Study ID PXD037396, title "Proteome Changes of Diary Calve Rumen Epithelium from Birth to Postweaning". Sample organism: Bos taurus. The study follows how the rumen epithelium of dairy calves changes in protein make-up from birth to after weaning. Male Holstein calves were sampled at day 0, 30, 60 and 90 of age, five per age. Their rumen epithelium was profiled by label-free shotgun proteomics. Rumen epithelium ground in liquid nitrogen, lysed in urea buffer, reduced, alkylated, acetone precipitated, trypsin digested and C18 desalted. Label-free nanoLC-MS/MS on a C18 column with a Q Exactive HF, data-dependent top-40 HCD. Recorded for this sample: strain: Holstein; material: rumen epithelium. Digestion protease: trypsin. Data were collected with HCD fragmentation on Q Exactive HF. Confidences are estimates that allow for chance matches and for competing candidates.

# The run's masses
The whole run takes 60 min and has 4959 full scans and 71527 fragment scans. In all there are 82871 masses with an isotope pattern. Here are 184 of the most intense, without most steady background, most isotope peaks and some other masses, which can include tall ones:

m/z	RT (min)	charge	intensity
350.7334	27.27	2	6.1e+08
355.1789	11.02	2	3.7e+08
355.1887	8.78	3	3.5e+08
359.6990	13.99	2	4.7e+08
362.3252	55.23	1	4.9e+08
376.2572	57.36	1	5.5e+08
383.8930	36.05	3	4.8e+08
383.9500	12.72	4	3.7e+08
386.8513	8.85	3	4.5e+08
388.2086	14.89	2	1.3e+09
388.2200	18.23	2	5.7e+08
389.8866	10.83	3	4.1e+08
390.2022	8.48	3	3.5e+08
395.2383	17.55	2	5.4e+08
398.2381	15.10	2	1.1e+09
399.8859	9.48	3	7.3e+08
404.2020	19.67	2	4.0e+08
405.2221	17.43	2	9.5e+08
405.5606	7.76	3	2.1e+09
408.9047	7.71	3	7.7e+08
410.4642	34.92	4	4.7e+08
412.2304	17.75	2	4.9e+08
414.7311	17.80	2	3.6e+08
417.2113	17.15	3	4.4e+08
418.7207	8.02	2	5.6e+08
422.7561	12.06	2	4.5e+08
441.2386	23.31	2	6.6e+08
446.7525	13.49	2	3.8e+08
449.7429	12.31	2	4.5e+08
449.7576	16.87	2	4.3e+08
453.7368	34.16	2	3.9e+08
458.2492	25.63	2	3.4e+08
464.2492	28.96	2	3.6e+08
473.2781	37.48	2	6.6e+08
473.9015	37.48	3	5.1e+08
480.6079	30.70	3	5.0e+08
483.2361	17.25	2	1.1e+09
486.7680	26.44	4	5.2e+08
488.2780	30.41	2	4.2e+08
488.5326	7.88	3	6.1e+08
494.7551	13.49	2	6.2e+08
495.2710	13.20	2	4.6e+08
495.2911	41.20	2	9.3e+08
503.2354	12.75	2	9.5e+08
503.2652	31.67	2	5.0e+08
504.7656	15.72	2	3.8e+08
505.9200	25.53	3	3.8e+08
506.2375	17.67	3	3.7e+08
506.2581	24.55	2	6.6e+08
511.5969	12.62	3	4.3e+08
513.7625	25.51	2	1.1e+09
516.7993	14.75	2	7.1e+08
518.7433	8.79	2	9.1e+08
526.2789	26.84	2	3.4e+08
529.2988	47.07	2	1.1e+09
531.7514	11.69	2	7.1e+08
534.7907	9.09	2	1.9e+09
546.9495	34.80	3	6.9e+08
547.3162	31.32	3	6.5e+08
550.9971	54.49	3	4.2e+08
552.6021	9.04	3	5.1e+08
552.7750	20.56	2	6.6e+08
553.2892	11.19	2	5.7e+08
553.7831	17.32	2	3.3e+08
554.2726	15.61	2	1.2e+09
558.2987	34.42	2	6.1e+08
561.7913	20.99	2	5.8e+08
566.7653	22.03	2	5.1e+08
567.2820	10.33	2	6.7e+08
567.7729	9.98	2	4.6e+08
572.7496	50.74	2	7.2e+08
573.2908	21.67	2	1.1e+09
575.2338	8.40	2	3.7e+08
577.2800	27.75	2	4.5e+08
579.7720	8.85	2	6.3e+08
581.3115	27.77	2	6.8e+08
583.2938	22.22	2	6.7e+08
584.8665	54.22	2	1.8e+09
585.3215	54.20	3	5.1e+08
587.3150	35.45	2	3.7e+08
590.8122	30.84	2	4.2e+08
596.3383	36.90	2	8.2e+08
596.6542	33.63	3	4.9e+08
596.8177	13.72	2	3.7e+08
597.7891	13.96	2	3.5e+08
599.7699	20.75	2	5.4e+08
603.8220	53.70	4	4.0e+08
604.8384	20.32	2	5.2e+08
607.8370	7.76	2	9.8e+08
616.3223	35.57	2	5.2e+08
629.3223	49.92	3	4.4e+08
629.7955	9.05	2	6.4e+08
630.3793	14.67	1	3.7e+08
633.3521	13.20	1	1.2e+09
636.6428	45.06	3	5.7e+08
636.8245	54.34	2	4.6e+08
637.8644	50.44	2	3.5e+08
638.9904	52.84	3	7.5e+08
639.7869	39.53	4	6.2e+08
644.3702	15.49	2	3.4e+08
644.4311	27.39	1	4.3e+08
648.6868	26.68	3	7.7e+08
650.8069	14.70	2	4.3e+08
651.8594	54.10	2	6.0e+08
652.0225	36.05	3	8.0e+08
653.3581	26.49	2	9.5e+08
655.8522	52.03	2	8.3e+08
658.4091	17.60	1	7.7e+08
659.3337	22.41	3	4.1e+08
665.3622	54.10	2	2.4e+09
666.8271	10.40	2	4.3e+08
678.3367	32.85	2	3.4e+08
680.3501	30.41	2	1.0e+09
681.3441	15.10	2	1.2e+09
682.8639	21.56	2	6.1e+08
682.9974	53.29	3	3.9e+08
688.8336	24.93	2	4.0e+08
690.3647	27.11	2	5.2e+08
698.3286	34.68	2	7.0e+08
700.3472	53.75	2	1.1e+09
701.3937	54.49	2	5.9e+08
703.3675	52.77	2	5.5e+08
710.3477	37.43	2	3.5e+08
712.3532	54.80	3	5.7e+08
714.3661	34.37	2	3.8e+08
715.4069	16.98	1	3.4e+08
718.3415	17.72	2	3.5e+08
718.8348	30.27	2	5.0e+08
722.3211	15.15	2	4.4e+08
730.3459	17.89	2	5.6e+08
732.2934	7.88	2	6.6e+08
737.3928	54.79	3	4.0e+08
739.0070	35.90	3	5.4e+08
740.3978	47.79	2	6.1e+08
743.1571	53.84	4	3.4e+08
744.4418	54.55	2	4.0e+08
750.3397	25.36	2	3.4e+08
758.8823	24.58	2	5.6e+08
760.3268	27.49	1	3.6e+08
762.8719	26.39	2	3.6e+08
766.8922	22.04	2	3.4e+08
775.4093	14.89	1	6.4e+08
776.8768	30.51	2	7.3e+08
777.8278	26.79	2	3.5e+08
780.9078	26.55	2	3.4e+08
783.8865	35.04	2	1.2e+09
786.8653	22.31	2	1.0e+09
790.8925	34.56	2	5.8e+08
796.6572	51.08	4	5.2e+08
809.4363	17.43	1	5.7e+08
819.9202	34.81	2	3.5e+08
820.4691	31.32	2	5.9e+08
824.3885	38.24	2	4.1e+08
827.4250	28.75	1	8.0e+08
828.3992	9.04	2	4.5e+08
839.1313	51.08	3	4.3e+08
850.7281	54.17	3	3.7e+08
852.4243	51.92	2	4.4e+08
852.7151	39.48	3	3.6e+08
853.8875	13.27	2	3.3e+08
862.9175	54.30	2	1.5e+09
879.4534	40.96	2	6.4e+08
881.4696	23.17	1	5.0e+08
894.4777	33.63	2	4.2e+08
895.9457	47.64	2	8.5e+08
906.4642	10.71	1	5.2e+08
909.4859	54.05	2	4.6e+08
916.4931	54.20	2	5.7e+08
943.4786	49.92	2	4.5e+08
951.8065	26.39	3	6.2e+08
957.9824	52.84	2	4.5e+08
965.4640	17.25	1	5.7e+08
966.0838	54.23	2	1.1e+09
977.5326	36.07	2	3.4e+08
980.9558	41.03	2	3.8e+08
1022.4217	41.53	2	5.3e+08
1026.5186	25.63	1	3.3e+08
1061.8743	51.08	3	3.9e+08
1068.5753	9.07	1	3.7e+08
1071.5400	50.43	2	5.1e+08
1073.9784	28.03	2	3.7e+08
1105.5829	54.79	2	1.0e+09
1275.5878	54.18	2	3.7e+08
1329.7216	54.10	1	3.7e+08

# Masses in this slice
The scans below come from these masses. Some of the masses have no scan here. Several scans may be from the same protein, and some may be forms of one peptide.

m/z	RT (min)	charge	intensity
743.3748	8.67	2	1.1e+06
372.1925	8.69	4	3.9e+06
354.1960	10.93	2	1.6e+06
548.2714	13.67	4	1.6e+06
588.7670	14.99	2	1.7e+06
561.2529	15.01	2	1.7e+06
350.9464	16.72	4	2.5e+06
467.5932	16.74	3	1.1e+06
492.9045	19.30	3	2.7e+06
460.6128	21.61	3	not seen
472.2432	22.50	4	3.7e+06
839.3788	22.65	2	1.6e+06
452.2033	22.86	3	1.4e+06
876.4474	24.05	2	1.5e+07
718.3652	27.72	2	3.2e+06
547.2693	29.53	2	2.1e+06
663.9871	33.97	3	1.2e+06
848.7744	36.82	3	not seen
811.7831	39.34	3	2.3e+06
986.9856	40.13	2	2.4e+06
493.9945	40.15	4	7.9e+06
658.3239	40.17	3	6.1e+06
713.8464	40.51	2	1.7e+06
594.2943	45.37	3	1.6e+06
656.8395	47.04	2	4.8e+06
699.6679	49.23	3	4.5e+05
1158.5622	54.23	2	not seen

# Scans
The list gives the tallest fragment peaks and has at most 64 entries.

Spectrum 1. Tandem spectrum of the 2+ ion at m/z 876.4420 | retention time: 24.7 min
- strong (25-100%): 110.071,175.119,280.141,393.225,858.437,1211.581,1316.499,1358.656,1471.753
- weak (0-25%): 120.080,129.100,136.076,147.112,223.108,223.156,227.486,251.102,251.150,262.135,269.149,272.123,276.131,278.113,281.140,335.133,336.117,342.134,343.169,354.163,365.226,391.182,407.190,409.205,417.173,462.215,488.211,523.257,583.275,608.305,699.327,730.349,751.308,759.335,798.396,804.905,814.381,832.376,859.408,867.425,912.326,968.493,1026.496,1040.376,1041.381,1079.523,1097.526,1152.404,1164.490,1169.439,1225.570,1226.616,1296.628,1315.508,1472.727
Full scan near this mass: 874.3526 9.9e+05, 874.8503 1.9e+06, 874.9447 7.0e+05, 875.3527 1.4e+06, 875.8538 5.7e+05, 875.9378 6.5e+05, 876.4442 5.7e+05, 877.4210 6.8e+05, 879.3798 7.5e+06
Peak annotations: 175.119 (y1), 699.327 (y5), 798.396 (y6), 968.493 (y8), 1211.581 (y10), 1358.656 (y11), 1471.753 (y12), 804.905 (y13^2+), 280.141 (b3), 393.225 (b4), 1079.523 (y9-H2O), 730.349 (b13-H2O^2+), 365.226 (a4), 867.425 (p-NH3^2+), 223.156 (int(HI-CO)), 251.150 (int(HI)), 110.071 (immonium H), 120.080 (immonium F)
Interpretation: AAHIFNEGLVC(+57.02)HQVR via the M+1 peak [0.99]
Source protein: Myosin IB (MYO1B, A0ABI0NT79)

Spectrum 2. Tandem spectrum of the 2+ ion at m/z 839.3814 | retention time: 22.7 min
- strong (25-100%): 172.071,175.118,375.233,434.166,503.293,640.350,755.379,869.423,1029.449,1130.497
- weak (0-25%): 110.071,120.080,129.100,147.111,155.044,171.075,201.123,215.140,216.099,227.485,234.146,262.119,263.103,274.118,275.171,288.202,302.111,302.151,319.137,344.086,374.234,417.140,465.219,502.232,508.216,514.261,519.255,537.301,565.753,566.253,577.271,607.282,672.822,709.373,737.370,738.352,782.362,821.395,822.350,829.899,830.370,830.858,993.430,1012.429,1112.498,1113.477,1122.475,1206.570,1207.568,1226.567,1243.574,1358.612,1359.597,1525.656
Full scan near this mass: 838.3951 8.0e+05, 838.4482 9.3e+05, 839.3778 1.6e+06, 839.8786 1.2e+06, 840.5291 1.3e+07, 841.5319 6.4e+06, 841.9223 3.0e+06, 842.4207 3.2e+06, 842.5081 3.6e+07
Peak annotations: 175.118 (y1), 288.202 (y2), 375.233 (y3), 503.293 (y4), 640.350 (y5), 755.379 (y6), 869.423 (y7), 1029.449 (y8), 1130.497 (y9), 565.753 (y9^2+), 1243.574 (y10), 1358.612 (y11), 172.071 (b2), 319.137 (b3), 434.166 (b4), 737.370 (y6-H2O), 738.352 (y6-NH3), 1012.429 (y8-NH3), 1113.477 (y9-NH3), 155.044 (b2-NH3), 302.111 (b3-NH3), 417.140 (b4-NH3), 201.123 (int(SI)), 215.140 (int(IT)), 216.099 (int(QS)), 262.119 (int(NF)), 263.103 (int(FD)), 110.071 (immonium H), 120.080 (immonium F), 566.253 (y9^2+ isotope)
Interpretation: GNFDITC(+57.02)NN(+0.98)HQSIR via the M+1 peak [0.90]
Source protein: Cathelicidin-1 (CATHL1, P22226)

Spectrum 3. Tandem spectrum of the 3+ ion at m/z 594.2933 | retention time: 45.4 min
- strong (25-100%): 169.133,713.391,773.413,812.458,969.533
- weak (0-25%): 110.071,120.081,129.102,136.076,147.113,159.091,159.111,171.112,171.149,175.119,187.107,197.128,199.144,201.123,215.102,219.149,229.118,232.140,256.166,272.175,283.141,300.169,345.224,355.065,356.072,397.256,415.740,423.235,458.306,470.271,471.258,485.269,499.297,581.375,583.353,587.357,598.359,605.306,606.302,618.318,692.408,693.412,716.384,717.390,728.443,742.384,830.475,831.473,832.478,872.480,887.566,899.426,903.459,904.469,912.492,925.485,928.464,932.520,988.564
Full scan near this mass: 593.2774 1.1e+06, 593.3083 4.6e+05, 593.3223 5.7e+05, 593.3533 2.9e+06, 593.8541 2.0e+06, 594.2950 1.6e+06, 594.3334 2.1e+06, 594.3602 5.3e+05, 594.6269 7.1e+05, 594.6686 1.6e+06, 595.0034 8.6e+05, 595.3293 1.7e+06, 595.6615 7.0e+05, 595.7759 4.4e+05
Peak annotations: 147.113 (y1), 397.256 (y3), 581.375 (y5), 728.443 (y6), 932.520 (y8), 187.107 (b2), 129.102 (y1-H2O), 159.111 (a2), 110.071 (immonium H), 120.081 (immonium F)
Interpretation: VSMSSQNDGFFAIHLK [0.90]
Source protein: Myosin IB (MYO1B, A0ABI0NT79)

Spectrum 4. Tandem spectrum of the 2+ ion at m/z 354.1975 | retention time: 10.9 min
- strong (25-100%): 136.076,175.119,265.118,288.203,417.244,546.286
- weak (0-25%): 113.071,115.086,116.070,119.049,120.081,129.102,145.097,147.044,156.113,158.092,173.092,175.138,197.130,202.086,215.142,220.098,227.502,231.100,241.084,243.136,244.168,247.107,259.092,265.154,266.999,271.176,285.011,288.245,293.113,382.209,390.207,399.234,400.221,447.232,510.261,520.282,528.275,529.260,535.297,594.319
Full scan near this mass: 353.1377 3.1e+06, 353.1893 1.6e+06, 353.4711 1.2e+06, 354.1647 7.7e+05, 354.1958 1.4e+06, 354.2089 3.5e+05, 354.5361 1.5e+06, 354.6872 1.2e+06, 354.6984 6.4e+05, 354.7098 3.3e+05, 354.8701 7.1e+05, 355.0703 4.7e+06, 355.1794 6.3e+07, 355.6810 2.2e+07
Peak annotations: 175.119 (y1), 535.297 (y5), 173.092 (b2), 158.092 (y1-NH3), 447.232 (y4-NH3), 145.097 (a2), 120.081 (immonium F)
Interpretation: TAAAFAR [0.75]
Source protein: Coatomer subunit alpha (COPA, Q27954), if the peptide is right

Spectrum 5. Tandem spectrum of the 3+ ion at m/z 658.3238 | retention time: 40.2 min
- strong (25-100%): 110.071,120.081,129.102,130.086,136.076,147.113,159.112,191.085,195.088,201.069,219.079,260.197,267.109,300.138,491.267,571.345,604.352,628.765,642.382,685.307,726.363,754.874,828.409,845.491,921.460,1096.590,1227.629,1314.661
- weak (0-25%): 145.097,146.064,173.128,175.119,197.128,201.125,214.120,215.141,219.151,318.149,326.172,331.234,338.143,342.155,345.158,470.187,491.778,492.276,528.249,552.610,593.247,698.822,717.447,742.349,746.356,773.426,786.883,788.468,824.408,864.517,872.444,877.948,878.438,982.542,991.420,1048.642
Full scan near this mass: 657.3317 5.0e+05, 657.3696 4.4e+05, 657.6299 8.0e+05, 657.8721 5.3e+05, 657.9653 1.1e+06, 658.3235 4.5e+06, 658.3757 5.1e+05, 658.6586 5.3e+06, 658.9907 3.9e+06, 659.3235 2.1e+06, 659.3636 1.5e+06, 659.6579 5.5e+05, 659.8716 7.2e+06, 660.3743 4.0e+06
Peak annotations: 147.113 (y1), 260.197 (y2), 331.234 (y3), 491.267 (y4), 604.352 (y5), 788.468 (y7), 845.491 (y8), 982.542 (y9), 491.778 (y9^2+), 1096.590 (y11), 1227.629 (y12), 1314.661 (y13), 726.363 (y14^2+), 754.874 (y15^2+), 828.409 (y16^2+), 552.610 (y16^3+), 877.948 (y17^2+), 921.460 (y18^2+), 219.079 (b2), 318.149 (b3), 991.420 (b10), 593.247 (b12^2+), 628.765 (b13^2+), 685.307 (b14^2+), 129.102 (y1-H2O), 130.086 (y1-NH3), 746.356 (y15-NH3^2+), 201.069 (b2-H2O), 300.138 (b3-H2O), 191.085 (a2), 195.088 (int(GH)), 342.155 (int(FGH)), 345.158 (int(IC(+57.02)A)), 110.071 (immonium H), 120.081 (immonium F)
Interpretation: MSVFGHSMGGHGALIC(+57.02)ALK [0.99]
Source protein: S-formylglutathione hydrolase (ESD, Q08E20)

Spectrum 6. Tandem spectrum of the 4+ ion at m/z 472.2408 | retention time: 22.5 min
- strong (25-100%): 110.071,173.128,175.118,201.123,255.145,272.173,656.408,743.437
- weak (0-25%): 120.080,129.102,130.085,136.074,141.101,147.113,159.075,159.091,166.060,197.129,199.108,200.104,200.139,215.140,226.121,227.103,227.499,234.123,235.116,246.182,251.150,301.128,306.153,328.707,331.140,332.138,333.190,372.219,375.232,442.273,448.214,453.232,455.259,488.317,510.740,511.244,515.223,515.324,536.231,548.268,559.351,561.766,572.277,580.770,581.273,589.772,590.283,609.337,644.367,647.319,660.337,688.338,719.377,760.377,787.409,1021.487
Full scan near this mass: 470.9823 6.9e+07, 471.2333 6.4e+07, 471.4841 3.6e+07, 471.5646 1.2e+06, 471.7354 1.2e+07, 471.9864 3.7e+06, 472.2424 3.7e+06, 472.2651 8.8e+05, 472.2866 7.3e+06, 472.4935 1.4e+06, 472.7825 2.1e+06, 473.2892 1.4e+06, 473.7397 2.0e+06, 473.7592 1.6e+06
Peak annotations: 147.113 (y1), 246.182 (y2), 453.232 (y7^2+), 688.338 (b6), 787.409 (b7), 129.102 (y1-H2O), 130.085 (y1-NH3), 110.071 (immonium H), 136.074 (immonium Y)
Interpretation: ERPAYAVHGN(+0.98)MLHYVK [0.15] or ERPAYAVHGNMLHYVK via the M+1 peak [0.15]
Source protein: Coatomer subunit alpha (COPA, Q27954), if the peptide is right

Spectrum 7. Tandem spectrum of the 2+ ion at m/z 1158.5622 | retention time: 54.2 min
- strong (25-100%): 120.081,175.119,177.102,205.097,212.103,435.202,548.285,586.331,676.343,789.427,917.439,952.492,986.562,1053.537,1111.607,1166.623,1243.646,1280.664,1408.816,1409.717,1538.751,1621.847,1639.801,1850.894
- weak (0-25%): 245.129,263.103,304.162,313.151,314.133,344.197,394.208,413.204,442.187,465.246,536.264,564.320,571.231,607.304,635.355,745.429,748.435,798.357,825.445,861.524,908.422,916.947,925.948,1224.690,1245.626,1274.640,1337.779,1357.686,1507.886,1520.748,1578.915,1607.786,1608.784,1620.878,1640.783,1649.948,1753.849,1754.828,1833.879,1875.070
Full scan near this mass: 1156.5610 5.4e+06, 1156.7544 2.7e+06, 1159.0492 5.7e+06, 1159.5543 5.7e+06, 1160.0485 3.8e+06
Peak annotations: 175.119 (y1), 1243.646 (y11), 1357.686 (y12), 1520.748 (y13), 1607.786 (y14), 245.129 (b2), 344.197 (b3), 120.081 (immonium F), 1608.784 (y14 isotope)
Interpretation: FPVFSMSYNPAENAVLLC(+57.02)TR [0.90]
Source protein: Coatomer subunit alpha (COPA, Q27954)
Likely co-fragmented peptide: GFFDPNTEENLTYLQLMER [z=2] - 205.097 (b2), 304.162 (y2), 435.202 (y3), 548.285 (y4), 676.343 (y5), 789.427 (y6), 952.492 (y7), 1053.537 (y8), 1166.623 (y9), 1280.664 (y10), 1409.717 (y11), 1538.751 (y12), 1639.801 (y13), 1753.849 (y14), 1850.894 (y15)

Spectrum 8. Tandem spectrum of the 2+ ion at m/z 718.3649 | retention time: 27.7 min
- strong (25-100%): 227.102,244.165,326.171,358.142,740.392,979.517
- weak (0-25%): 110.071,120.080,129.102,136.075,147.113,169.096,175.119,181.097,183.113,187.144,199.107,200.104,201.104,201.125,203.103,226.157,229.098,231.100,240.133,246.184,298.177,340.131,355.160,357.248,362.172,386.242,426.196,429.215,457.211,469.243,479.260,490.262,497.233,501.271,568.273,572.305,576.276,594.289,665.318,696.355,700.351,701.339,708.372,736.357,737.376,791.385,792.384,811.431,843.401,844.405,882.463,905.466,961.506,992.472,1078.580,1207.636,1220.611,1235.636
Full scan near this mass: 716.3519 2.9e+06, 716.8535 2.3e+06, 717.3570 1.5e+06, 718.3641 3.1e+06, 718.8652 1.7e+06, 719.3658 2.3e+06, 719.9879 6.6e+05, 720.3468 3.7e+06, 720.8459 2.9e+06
Peak annotations: 147.113 (y1), 244.165 (y2), 386.242 (y4), 501.271 (y5), 572.305 (y6), 740.392 (y8), 811.431 (y9), 882.463 (y10), 979.517 (y11), 490.262 (y11^2+), 1078.580 (y12), 1207.636 (y13), 229.098 (b2), 358.142 (b3), 457.211 (b4), 129.102 (y1-H2O), 226.157 (y2-H2O), 298.177 (y3-NH3), 961.506 (y11-H2O), 340.131 (b3-H2O), 201.104 (a2), 429.215 (a4), 169.096 (int(PA)), 199.107 (int(PE-CO)), 227.102 (int(PE)), 240.133 (int(PAA)), 326.171 (int(PEV)), 355.160 (int(PAAD)), 426.196 (int(PAADA)), 479.260 (int(PAAPAA)), 497.233 (int(PAADAA))
Interpretation: MPEVPAAPAADAAPK [0.99]
Source protein: Septin 9 (SEPTIN9, A0A3Q1MB56)

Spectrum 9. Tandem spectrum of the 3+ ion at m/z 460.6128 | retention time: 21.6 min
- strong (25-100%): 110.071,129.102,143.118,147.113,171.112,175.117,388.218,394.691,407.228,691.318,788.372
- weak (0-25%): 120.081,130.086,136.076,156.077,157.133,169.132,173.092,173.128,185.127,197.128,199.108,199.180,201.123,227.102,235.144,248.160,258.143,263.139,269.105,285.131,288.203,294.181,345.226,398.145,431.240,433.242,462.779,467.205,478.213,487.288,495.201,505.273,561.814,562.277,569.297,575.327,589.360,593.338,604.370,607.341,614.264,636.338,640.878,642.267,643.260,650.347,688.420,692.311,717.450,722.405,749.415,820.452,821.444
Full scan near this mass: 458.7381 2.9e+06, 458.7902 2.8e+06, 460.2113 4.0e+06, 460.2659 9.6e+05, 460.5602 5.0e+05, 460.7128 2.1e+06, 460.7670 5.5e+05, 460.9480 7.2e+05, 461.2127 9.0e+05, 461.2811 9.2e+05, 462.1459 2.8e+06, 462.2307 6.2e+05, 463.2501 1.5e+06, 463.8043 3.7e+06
Peak annotations: 147.113 (y1), 589.360 (y5), 688.420 (y6), 462.779 (y8^2+), 640.878 (y11^2+), 593.338 (b5), 129.102 (y1-H2O), 130.086 (y1-NH3), 258.143 (y2-H2O), 575.327 (b5-H2O), 487.288 (b9-H2O^2+), 110.071 (immonium H)
Interpretation: VKVEHVVTVLEK [0.99]
Source protein: UDP-glucose ceramide glucosyltransferase-like 1 (UGGT1, A0AAA9TE87)
Likely co-fragmented peptide: VAVYVPGSK [z=2] - 171.112 (b2), 388.218 (y4), 433.242 (b4), 650.347 (y6), 749.415 (y7), 820.452 (y8)

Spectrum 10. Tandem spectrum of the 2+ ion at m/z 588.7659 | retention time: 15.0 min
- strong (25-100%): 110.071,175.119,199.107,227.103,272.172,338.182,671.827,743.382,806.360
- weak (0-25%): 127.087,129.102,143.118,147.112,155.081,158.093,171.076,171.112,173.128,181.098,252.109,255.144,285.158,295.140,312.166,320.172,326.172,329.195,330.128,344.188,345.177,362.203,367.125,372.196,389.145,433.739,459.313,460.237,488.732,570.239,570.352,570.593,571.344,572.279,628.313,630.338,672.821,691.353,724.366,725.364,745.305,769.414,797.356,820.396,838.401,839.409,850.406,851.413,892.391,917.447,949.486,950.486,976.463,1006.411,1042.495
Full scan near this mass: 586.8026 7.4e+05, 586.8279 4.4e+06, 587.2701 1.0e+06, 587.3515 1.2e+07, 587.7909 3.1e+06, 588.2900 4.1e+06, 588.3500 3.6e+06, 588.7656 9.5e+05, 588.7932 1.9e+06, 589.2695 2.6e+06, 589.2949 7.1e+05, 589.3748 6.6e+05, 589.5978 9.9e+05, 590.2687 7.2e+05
Peak annotations: 175.119 (y1), 272.172 (y2), 745.305 (y6), 892.391 (y7), 1006.411 (y8), 171.112 (b2), 285.158 (b3), 158.093 (y1-NH3), 255.144 (y2-NH3), 143.118 (a2)
Interpretation: VANFDENDPR [0.99]
Source protein: Rab GDP dissociation inhibitor beta (GDI2, P50397)

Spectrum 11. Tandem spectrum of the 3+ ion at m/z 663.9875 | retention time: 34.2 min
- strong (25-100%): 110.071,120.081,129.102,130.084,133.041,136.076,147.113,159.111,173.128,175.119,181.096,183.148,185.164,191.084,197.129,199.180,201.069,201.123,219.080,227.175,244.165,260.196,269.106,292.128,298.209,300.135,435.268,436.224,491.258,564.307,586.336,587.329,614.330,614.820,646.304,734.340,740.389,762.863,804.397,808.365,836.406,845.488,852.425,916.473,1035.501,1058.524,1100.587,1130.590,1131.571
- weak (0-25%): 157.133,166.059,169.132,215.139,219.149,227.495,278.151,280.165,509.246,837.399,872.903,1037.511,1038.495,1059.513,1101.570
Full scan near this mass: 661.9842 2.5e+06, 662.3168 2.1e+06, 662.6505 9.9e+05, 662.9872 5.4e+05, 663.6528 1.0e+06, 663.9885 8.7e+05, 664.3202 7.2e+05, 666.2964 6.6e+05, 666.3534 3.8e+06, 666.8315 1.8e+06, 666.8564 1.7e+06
Peak annotations: 147.113 (y1), 260.196 (y2), 491.258 (y4), 845.488 (y8), 762.863 (y15^2+), 836.406 (y16^2+), 219.080 (b2), 129.102 (y1-H2O), 130.084 (y1-NH3), 587.329 (y5-NH3), 201.069 (b2-H2O), 300.135 (b3-H2O), 191.084 (a2), 298.209 (int(ALI)), 110.071 (immonium H), 120.081 (immonium F), 133.041 (immonium C(cam))
Interpretation: MSVFGHSM(+15.99)GGHGALIC(+57.02)ALK via the M+1 peak [0.90]
Source protein: S-formylglutathione hydrolase (ESD, Q08E20)

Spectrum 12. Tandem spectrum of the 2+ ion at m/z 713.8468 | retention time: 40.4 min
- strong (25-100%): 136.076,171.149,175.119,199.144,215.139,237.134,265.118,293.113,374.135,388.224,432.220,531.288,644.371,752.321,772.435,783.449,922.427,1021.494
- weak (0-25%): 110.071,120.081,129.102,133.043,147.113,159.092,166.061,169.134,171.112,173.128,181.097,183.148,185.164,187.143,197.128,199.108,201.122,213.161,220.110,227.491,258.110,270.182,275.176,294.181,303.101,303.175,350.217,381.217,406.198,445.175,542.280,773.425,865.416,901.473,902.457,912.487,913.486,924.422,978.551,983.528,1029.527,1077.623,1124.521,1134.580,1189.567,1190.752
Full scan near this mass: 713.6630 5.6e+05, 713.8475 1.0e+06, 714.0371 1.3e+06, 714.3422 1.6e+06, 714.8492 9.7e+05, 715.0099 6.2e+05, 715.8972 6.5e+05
Peak annotations: 175.119 (y1), 752.321 (y6), 865.416 (y7), 922.427 (y8), 1021.494 (y9), 1134.580 (y10), 293.113 (b2), 406.198 (b3), 265.118 (a2), 270.182 (int(IVG)), 136.076 (immonium Y)
Interpretation: EYIVGLSMETER [0.98]
Source protein: Coatomer subunit alpha (COPA, Q27954)

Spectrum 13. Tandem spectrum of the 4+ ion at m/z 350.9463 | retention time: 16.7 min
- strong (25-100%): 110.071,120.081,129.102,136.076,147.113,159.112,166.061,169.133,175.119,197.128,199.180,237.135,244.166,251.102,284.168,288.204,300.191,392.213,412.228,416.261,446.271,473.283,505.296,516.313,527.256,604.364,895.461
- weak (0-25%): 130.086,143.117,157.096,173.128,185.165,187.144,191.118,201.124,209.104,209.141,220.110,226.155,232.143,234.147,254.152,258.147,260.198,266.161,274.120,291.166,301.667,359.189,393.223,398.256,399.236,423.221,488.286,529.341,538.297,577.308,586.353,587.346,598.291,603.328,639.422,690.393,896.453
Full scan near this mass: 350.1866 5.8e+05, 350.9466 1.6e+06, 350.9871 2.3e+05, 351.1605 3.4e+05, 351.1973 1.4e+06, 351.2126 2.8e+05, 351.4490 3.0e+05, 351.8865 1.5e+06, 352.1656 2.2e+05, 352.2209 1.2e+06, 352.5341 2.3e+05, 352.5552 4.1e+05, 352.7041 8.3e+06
Peak annotations: 147.113 (y1), 284.168 (y2), 412.228 (y4), 527.256 (y5), 598.291 (y6), 895.461 (y9), 690.393 (b7), 129.102 (y1-H2O), 130.086 (y1-NH3), 266.161 (y2-H2O), 143.117 (a2), 110.071 (immonium H)
Interpretation: LGVVHPSLADGAHK [0.99]
Source protein: Complex I assembly factor ACAD9, mitochondrial (ACAD9, A0A3Q1MP25)

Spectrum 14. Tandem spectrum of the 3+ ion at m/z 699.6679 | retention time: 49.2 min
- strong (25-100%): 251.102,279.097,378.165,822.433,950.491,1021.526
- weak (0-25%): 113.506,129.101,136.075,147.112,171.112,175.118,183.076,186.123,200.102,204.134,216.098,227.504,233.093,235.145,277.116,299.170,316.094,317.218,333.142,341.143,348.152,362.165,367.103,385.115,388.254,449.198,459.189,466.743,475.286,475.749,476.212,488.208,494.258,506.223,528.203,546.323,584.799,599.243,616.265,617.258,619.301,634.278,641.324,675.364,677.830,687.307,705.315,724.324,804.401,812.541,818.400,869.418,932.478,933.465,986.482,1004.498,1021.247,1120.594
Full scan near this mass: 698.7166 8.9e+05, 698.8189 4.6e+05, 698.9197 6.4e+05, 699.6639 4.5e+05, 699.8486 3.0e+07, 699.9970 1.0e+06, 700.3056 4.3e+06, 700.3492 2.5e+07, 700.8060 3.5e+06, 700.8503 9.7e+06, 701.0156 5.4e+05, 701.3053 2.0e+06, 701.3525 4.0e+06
Peak annotations: 147.112 (y1), 932.478 (y10), 466.743 (y10^2+), 476.212 (b4), 634.278 (b6), 129.101 (y1-H2O), 459.189 (b4-NH3), 616.265 (b6-H2O), 617.258 (b6-NH3)
Interpretation: KM(+15.99)AETGGATDVSGKGQDGVGSK via the M+1 peak [0.45]
Source protein: a variant or close relative of Poly [ADP-ribose] polymerase 1 (PARP1, P18493), if the peptide is right

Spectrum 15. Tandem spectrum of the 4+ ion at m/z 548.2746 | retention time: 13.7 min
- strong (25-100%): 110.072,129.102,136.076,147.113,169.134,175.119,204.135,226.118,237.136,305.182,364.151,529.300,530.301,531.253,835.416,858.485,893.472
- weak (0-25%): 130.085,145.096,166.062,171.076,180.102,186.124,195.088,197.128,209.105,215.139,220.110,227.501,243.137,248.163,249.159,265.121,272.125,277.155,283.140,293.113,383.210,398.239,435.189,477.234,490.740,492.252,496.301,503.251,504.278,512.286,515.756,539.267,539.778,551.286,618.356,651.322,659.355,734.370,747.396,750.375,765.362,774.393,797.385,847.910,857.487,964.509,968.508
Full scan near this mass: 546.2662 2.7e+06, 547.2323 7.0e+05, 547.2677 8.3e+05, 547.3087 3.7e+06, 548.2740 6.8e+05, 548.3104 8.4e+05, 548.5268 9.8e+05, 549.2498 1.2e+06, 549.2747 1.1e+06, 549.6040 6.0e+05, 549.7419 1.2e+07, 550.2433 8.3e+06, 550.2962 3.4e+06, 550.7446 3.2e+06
Peak annotations: 175.119 (y1), 383.210 (y3), 496.301 (y4), 659.355 (y5), 893.472 (y7), 964.509 (y8), 551.286 (y9^2+), 651.322 (y11^2+), 797.385 (y13^2+), 847.910 (b15^2+), 283.140 (b3-NH3), 110.072 (immonium H), 136.076 (immonium Y)
Interpretation: GNKPVTYEEAHAPHYIAHR [0.99]
Source protein: Small ribosomal subunit protein uS3m (MRPS24, Q2M2T7)

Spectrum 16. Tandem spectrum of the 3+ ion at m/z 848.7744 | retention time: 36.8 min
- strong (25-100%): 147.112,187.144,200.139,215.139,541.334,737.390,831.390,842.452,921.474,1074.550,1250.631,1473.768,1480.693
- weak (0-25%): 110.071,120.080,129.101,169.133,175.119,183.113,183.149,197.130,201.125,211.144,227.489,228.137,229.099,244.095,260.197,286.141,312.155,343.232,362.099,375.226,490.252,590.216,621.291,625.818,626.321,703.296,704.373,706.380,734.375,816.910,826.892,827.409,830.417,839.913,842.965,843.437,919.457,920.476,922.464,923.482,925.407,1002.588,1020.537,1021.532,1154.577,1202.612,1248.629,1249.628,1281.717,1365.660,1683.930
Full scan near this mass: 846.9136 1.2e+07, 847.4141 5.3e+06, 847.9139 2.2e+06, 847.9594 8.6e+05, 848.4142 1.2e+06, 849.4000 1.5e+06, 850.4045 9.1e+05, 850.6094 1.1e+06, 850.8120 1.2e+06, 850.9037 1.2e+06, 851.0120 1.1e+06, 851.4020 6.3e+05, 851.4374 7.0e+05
Peak annotations: 147.112 (y1), 1002.588 (y8), 1473.768 (y12), 737.390 (y12^2+), 1683.930 (y14), 842.452 (y14^2+), 228.137 (b2), 129.101 (y1-H2O), 312.155 (b3-NH3), 200.139 (a2)
Interpretation: QVTSSEDLPIPMENPYKEPLKK via the M+1 peak [0.60]
Source protein: Small ribosomal subunit protein bS18m (MRPS18C, P82917), if the peptide is right

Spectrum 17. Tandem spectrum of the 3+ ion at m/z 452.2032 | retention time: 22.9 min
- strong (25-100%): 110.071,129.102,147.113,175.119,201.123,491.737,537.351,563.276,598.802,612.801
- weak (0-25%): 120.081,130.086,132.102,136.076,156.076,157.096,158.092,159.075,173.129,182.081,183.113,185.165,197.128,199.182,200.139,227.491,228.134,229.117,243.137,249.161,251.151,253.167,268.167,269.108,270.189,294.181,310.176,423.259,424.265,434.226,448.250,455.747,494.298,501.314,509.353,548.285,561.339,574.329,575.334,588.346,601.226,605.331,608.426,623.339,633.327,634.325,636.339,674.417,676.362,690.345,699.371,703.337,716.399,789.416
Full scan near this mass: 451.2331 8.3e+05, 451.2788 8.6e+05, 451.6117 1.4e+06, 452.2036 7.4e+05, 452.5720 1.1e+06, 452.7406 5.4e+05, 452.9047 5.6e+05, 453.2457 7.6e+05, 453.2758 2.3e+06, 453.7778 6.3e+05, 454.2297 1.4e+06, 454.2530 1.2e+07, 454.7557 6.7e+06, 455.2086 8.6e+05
Peak annotations: 147.113 (y1), 310.176 (y2), 423.259 (y3), 494.298 (y4), 623.339 (y5), 601.226 (b5), 129.102 (y1-H2O), 130.086 (y1-NH3), 605.331 (y5-H2O), 110.071 (immonium H), 136.076 (immonium Y)
Interpretation: MMHSNMEALYK [0.98]
Source protein: DIAPH1 protein (A0ABI0P1R2)
Likely co-fragmented peptide: LRPGIVQSGGIVR [z=3] - 175.119 (y1), 424.265 (b4), 501.314 (y5), 537.351 (b5), 588.346 (y6), 716.399 (y7)

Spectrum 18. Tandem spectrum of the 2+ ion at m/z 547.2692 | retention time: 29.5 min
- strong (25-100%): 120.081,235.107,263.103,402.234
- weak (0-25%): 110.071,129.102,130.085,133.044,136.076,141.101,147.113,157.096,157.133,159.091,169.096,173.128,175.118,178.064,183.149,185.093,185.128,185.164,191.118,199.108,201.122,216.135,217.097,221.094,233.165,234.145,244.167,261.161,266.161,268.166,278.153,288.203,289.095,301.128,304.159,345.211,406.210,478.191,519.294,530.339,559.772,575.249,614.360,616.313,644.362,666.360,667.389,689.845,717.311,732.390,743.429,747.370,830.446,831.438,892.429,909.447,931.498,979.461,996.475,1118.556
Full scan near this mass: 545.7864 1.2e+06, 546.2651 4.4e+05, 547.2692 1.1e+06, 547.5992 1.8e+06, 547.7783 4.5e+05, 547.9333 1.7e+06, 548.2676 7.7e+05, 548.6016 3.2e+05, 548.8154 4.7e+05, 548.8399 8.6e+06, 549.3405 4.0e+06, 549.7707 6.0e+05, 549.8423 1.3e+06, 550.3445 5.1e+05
Peak annotations: 147.113 (y1), 278.153 (y2), 406.210 (y3), 519.294 (y4), 666.360 (y5), 909.447 (y8), 996.475 (y9), 185.093 (b2), 575.249 (b6), 129.102 (y1-H2O), 130.085 (y1-NH3), 892.429 (y8-NH3), 979.461 (y9-NH3), 157.096 (a2), 120.081 (immonium F)
Interpretation: PSGDAFIQMK [0.99]
Source protein: Epithelial splicing regulatory protein 1 (ESRP1, F1MVN3)

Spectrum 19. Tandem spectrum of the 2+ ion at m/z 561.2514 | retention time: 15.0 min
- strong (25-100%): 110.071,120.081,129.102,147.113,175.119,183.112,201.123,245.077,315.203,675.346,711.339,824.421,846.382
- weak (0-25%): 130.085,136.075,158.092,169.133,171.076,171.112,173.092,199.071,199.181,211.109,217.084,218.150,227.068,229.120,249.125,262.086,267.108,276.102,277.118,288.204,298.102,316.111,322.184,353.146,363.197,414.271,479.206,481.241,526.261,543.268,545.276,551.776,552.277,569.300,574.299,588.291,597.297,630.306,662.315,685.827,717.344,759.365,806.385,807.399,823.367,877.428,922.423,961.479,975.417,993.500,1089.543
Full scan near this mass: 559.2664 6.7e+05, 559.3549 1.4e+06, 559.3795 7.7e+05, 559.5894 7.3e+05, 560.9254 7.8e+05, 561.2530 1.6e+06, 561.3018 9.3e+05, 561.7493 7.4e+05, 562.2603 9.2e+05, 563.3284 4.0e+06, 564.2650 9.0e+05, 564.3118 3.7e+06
Peak annotations: 147.113 (y1), 218.150 (y2), 315.203 (y3), 414.271 (y4), 574.299 (y5), 675.346 (y6), 806.385 (y7), 877.428 (y8), 245.077 (b2), 316.111 (b3), 129.102 (y1-H2O), 130.085 (y1-NH3), 201.123 (y2-NH3), 227.068 (b2-H2O), 298.102 (b3-H2O), 217.084 (a2)
Interpretation: EDAMTC(+57.02)VPAK [0.99]
Source protein: DIAPH1 protein (A0ABI0P1R2)
Likely co-fragmented peptide: EVESM(+15.99)GAHLNAYSTR [z=3] - 175.119 (y1), 229.120 (b2), 363.197 (y3), 526.261 (y4), 597.297 (y5), 711.339 (y6), 824.421 (y7), 961.479 (y8), 1089.543 (y10)

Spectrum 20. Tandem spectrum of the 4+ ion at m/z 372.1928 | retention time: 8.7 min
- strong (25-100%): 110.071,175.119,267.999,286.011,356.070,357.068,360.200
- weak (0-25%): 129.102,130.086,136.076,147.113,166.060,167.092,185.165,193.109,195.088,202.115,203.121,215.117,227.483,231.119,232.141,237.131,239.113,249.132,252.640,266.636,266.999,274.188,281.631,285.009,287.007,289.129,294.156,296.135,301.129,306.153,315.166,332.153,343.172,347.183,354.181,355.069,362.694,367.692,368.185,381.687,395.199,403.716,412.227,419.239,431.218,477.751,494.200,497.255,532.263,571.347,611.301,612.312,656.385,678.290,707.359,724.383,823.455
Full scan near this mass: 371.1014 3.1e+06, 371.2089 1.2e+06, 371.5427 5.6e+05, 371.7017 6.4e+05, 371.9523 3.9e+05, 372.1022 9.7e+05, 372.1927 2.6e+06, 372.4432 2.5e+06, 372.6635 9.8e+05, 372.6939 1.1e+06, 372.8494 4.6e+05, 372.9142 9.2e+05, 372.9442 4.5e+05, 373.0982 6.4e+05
Peak annotations: 175.119 (y1), 232.141 (y2), 360.200 (y3), 497.255 (y4), 249.132 (y4^2+), 611.301 (y5), 306.153 (y5^2+), 724.383 (y6), 362.694 (y6^2+), 823.455 (y7), 412.227 (y7^2+), 477.751 (y8^2+), 239.113 (b2), 296.135 (b3), 395.199 (b4), 532.263 (b5), 266.636 (b5^2+), 332.153 (b6^2+), 381.687 (b7^2+), 215.117 (y2-NH3), 343.172 (y3-NH3), 707.359 (y6-NH3), 354.181 (y6-NH3^2+), 403.716 (y7-NH3^2+), 367.692 (p-H2O^4+), 167.092 (int(HG-CO)), 195.088 (int(HG)), 294.156 (int(HGV)), 110.071 (immonium H)
Interpretation: THGVHMVLNHQGR [0.99]
Source protein: Epithelial splicing regulatory protein 1 (ESRP1, F1MVN3)

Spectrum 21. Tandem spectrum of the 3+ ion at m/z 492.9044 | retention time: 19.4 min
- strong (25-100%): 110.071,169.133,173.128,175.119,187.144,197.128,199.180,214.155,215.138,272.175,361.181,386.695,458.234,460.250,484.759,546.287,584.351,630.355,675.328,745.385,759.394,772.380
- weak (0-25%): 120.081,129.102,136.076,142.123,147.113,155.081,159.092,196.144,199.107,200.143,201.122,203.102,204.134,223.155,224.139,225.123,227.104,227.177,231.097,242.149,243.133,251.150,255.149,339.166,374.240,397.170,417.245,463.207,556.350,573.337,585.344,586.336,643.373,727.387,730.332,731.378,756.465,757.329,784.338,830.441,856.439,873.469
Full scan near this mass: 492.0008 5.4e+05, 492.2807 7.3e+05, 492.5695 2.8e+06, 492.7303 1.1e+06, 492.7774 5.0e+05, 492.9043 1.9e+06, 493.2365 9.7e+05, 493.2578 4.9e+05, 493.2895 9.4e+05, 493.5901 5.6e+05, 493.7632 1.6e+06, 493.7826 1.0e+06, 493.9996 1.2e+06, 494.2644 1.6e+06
Peak annotations: 175.119 (y1), 361.181 (y3), 458.234 (y4), 586.336 (y5)
Interpretation: QDSSTEDKKPGER [0.50]
Source protein: Signal peptidase complex subunit 1 (SPCS1, Q3T134), if the peptide is right

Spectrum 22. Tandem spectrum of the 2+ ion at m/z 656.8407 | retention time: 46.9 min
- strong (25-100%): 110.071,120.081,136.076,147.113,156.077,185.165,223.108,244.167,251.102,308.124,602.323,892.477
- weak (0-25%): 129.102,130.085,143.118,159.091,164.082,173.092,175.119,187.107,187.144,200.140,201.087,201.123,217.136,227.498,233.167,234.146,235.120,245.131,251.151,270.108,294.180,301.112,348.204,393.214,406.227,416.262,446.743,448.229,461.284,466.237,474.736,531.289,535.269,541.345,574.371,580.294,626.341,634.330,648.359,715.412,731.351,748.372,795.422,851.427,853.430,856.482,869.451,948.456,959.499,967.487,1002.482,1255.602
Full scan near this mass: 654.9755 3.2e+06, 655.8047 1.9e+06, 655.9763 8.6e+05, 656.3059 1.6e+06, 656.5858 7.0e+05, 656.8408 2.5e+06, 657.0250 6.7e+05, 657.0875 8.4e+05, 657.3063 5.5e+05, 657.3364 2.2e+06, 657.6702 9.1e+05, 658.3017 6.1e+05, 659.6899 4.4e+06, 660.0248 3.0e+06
Peak annotations: 147.113 (y1), 406.227 (y4), 535.269 (y5), 648.359 (y6), 795.422 (y7), 892.477 (y8), 446.743 (y8^2+), 251.102 (b2), 308.124 (b3), 129.102 (y1-H2O), 130.085 (y1-NH3), 200.140 (y2-H2O), 201.123 (y2-NH3), 223.108 (a2), 120.081 (immonium F), 136.076 (immonium Y)
Interpretation: SYGIPFIETSAK [0.99]
Source protein: small monomeric GTPase (NRAS, A5D7R9)

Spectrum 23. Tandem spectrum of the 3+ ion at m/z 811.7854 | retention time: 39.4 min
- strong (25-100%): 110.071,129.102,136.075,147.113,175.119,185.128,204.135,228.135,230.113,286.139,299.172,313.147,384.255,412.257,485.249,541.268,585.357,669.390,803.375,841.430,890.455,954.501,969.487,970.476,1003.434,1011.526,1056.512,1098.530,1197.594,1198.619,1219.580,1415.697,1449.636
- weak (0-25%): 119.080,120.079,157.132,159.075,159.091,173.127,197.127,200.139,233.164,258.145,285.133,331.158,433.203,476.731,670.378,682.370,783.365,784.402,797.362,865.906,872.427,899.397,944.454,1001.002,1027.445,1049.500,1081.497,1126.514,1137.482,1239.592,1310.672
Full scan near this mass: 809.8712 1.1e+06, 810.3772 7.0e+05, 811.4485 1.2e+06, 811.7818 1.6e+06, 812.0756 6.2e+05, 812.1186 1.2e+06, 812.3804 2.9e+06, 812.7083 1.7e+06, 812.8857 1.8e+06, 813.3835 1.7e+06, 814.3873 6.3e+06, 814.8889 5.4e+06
Peak annotations: 175.119 (y1), 669.390 (y5), 784.402 (y6), 841.430 (y7), 970.476 (y8), 1098.530 (y9), 1197.594 (y10), 1310.672 (y11), 890.455 (y15^2+), 954.501 (y16^2+), 185.128 (b2), 299.172 (b3), 412.257 (b4), 384.255 (y3-NH3), 476.731 (y8-H2O^2+), 1081.497 (y9-NH3), 541.268 (y9-NH3^2+), 157.132 (a2), 200.139 (int(NL-CO)), 228.135 (int(NL)), 258.145 (int(KE)), 110.071 (immonium H)
Interpretation: IANLLKPDKEIVQEGDHMIIR via the M+1 peak [0.99]
Source protein: Retinol-binding protein 1 (RBP1, P02694)

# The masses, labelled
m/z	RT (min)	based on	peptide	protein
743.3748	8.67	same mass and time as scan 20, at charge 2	THGVHMVLNHQGR	ESRP1
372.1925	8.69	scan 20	THGVHMVLNHQGR	ESRP1
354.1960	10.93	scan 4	TAAAFAR (uncertain)	COPA, if the peptide is right
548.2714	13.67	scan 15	GNKPVTYEEAHAPHYIAHR	MRPS24
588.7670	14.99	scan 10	VANFDENDPR	GDI2
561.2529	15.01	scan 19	EDAMTC(+57.02)VPAK	DIAPH1 protein (A0ABI0P1R2)
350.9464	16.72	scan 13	LGVVHPSLADGAHK	ACAD9
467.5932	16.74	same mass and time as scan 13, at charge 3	LGVVHPSLADGAHK	ACAD9
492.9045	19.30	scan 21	QDSSTEDKKPGER (uncertain)	SPCS1, if the peptide is right
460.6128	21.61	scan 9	VKVEHVVTVLEK	UGGT1
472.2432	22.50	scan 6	ERPAYAVHGN(+0.98)MLHYVK (only a guess)	COPA, if the peptide is right
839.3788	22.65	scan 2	GNFDITC(+57.02)NN(+0.98)HQSIR via the M+1 peak	CATHL1
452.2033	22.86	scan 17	MMHSNMEALYK	DIAPH1 protein (A0ABI0P1R2)
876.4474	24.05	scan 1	AAHIFNEGLVC(+57.02)HQVR via the M+1 peak	MYO1B
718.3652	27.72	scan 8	MPEVPAAPAADAAPK	SEPTIN9
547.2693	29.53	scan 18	PSGDAFIQMK	ESRP1
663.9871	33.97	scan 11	MSVFGHSM(+15.99)GGHGALIC(+57.02)ALK via the M+1 peak	ESD
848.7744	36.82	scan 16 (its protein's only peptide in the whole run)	QVTSSEDLPIPMENPYKEPLKK via the M+1 peak (uncertain)	MRPS18C, if the peptide is right (rests on one peptide)
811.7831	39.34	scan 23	IANLLKPDKEIVQEGDHMIIR via the M+1 peak	RBP1
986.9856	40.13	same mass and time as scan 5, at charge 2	MSVFGHSMGGHGALIC(+57.02)ALK	ESD
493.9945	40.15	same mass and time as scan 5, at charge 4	MSVFGHSMGGHGALIC(+57.02)ALK	ESD
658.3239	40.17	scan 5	MSVFGHSMGGHGALIC(+57.02)ALK	ESD
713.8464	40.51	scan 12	EYIVGLSMETER	COPA
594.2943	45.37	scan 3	VSMSSQNDGFFAIHLK	MYO1B
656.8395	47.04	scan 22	SYGIPFIETSAK	NRAS
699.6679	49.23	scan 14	KM(+15.99)AETGGATDVSGKGQDGVGSK via the M+1 peak (only a guess)	a variant or close relative of PARP1, if the peptide is right
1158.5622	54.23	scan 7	FPVFSMSYNPAENAVLLC(+57.02)TR	COPA

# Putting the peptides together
- Scans 1 and 3: 2 peptides of Myosin IB (MYO1B, A0ABI0NT79). These scans cover residues 674-688 and 1050-1065 of its 1149 residues.
- Scans 7 and 12: 2 peptides of Coatomer subunit alpha (COPA, Q27954). These scans cover residues 363-382 and 1059-1070 of its 1224 residues. Scans 4 and 6 may belong here too.
- Scans 17 and 19: 2 peptides of DIAPH1 protein (A0ABI0P1R2). These scans cover residues 1-11 and 135-144 of its 166 residues.
- Scans 18 and 20: 2 peptides of Epithelial splicing regulatory protein 1 (ESRP1, F1MVN3). These scans cover residues 474-496 of its 681 residues.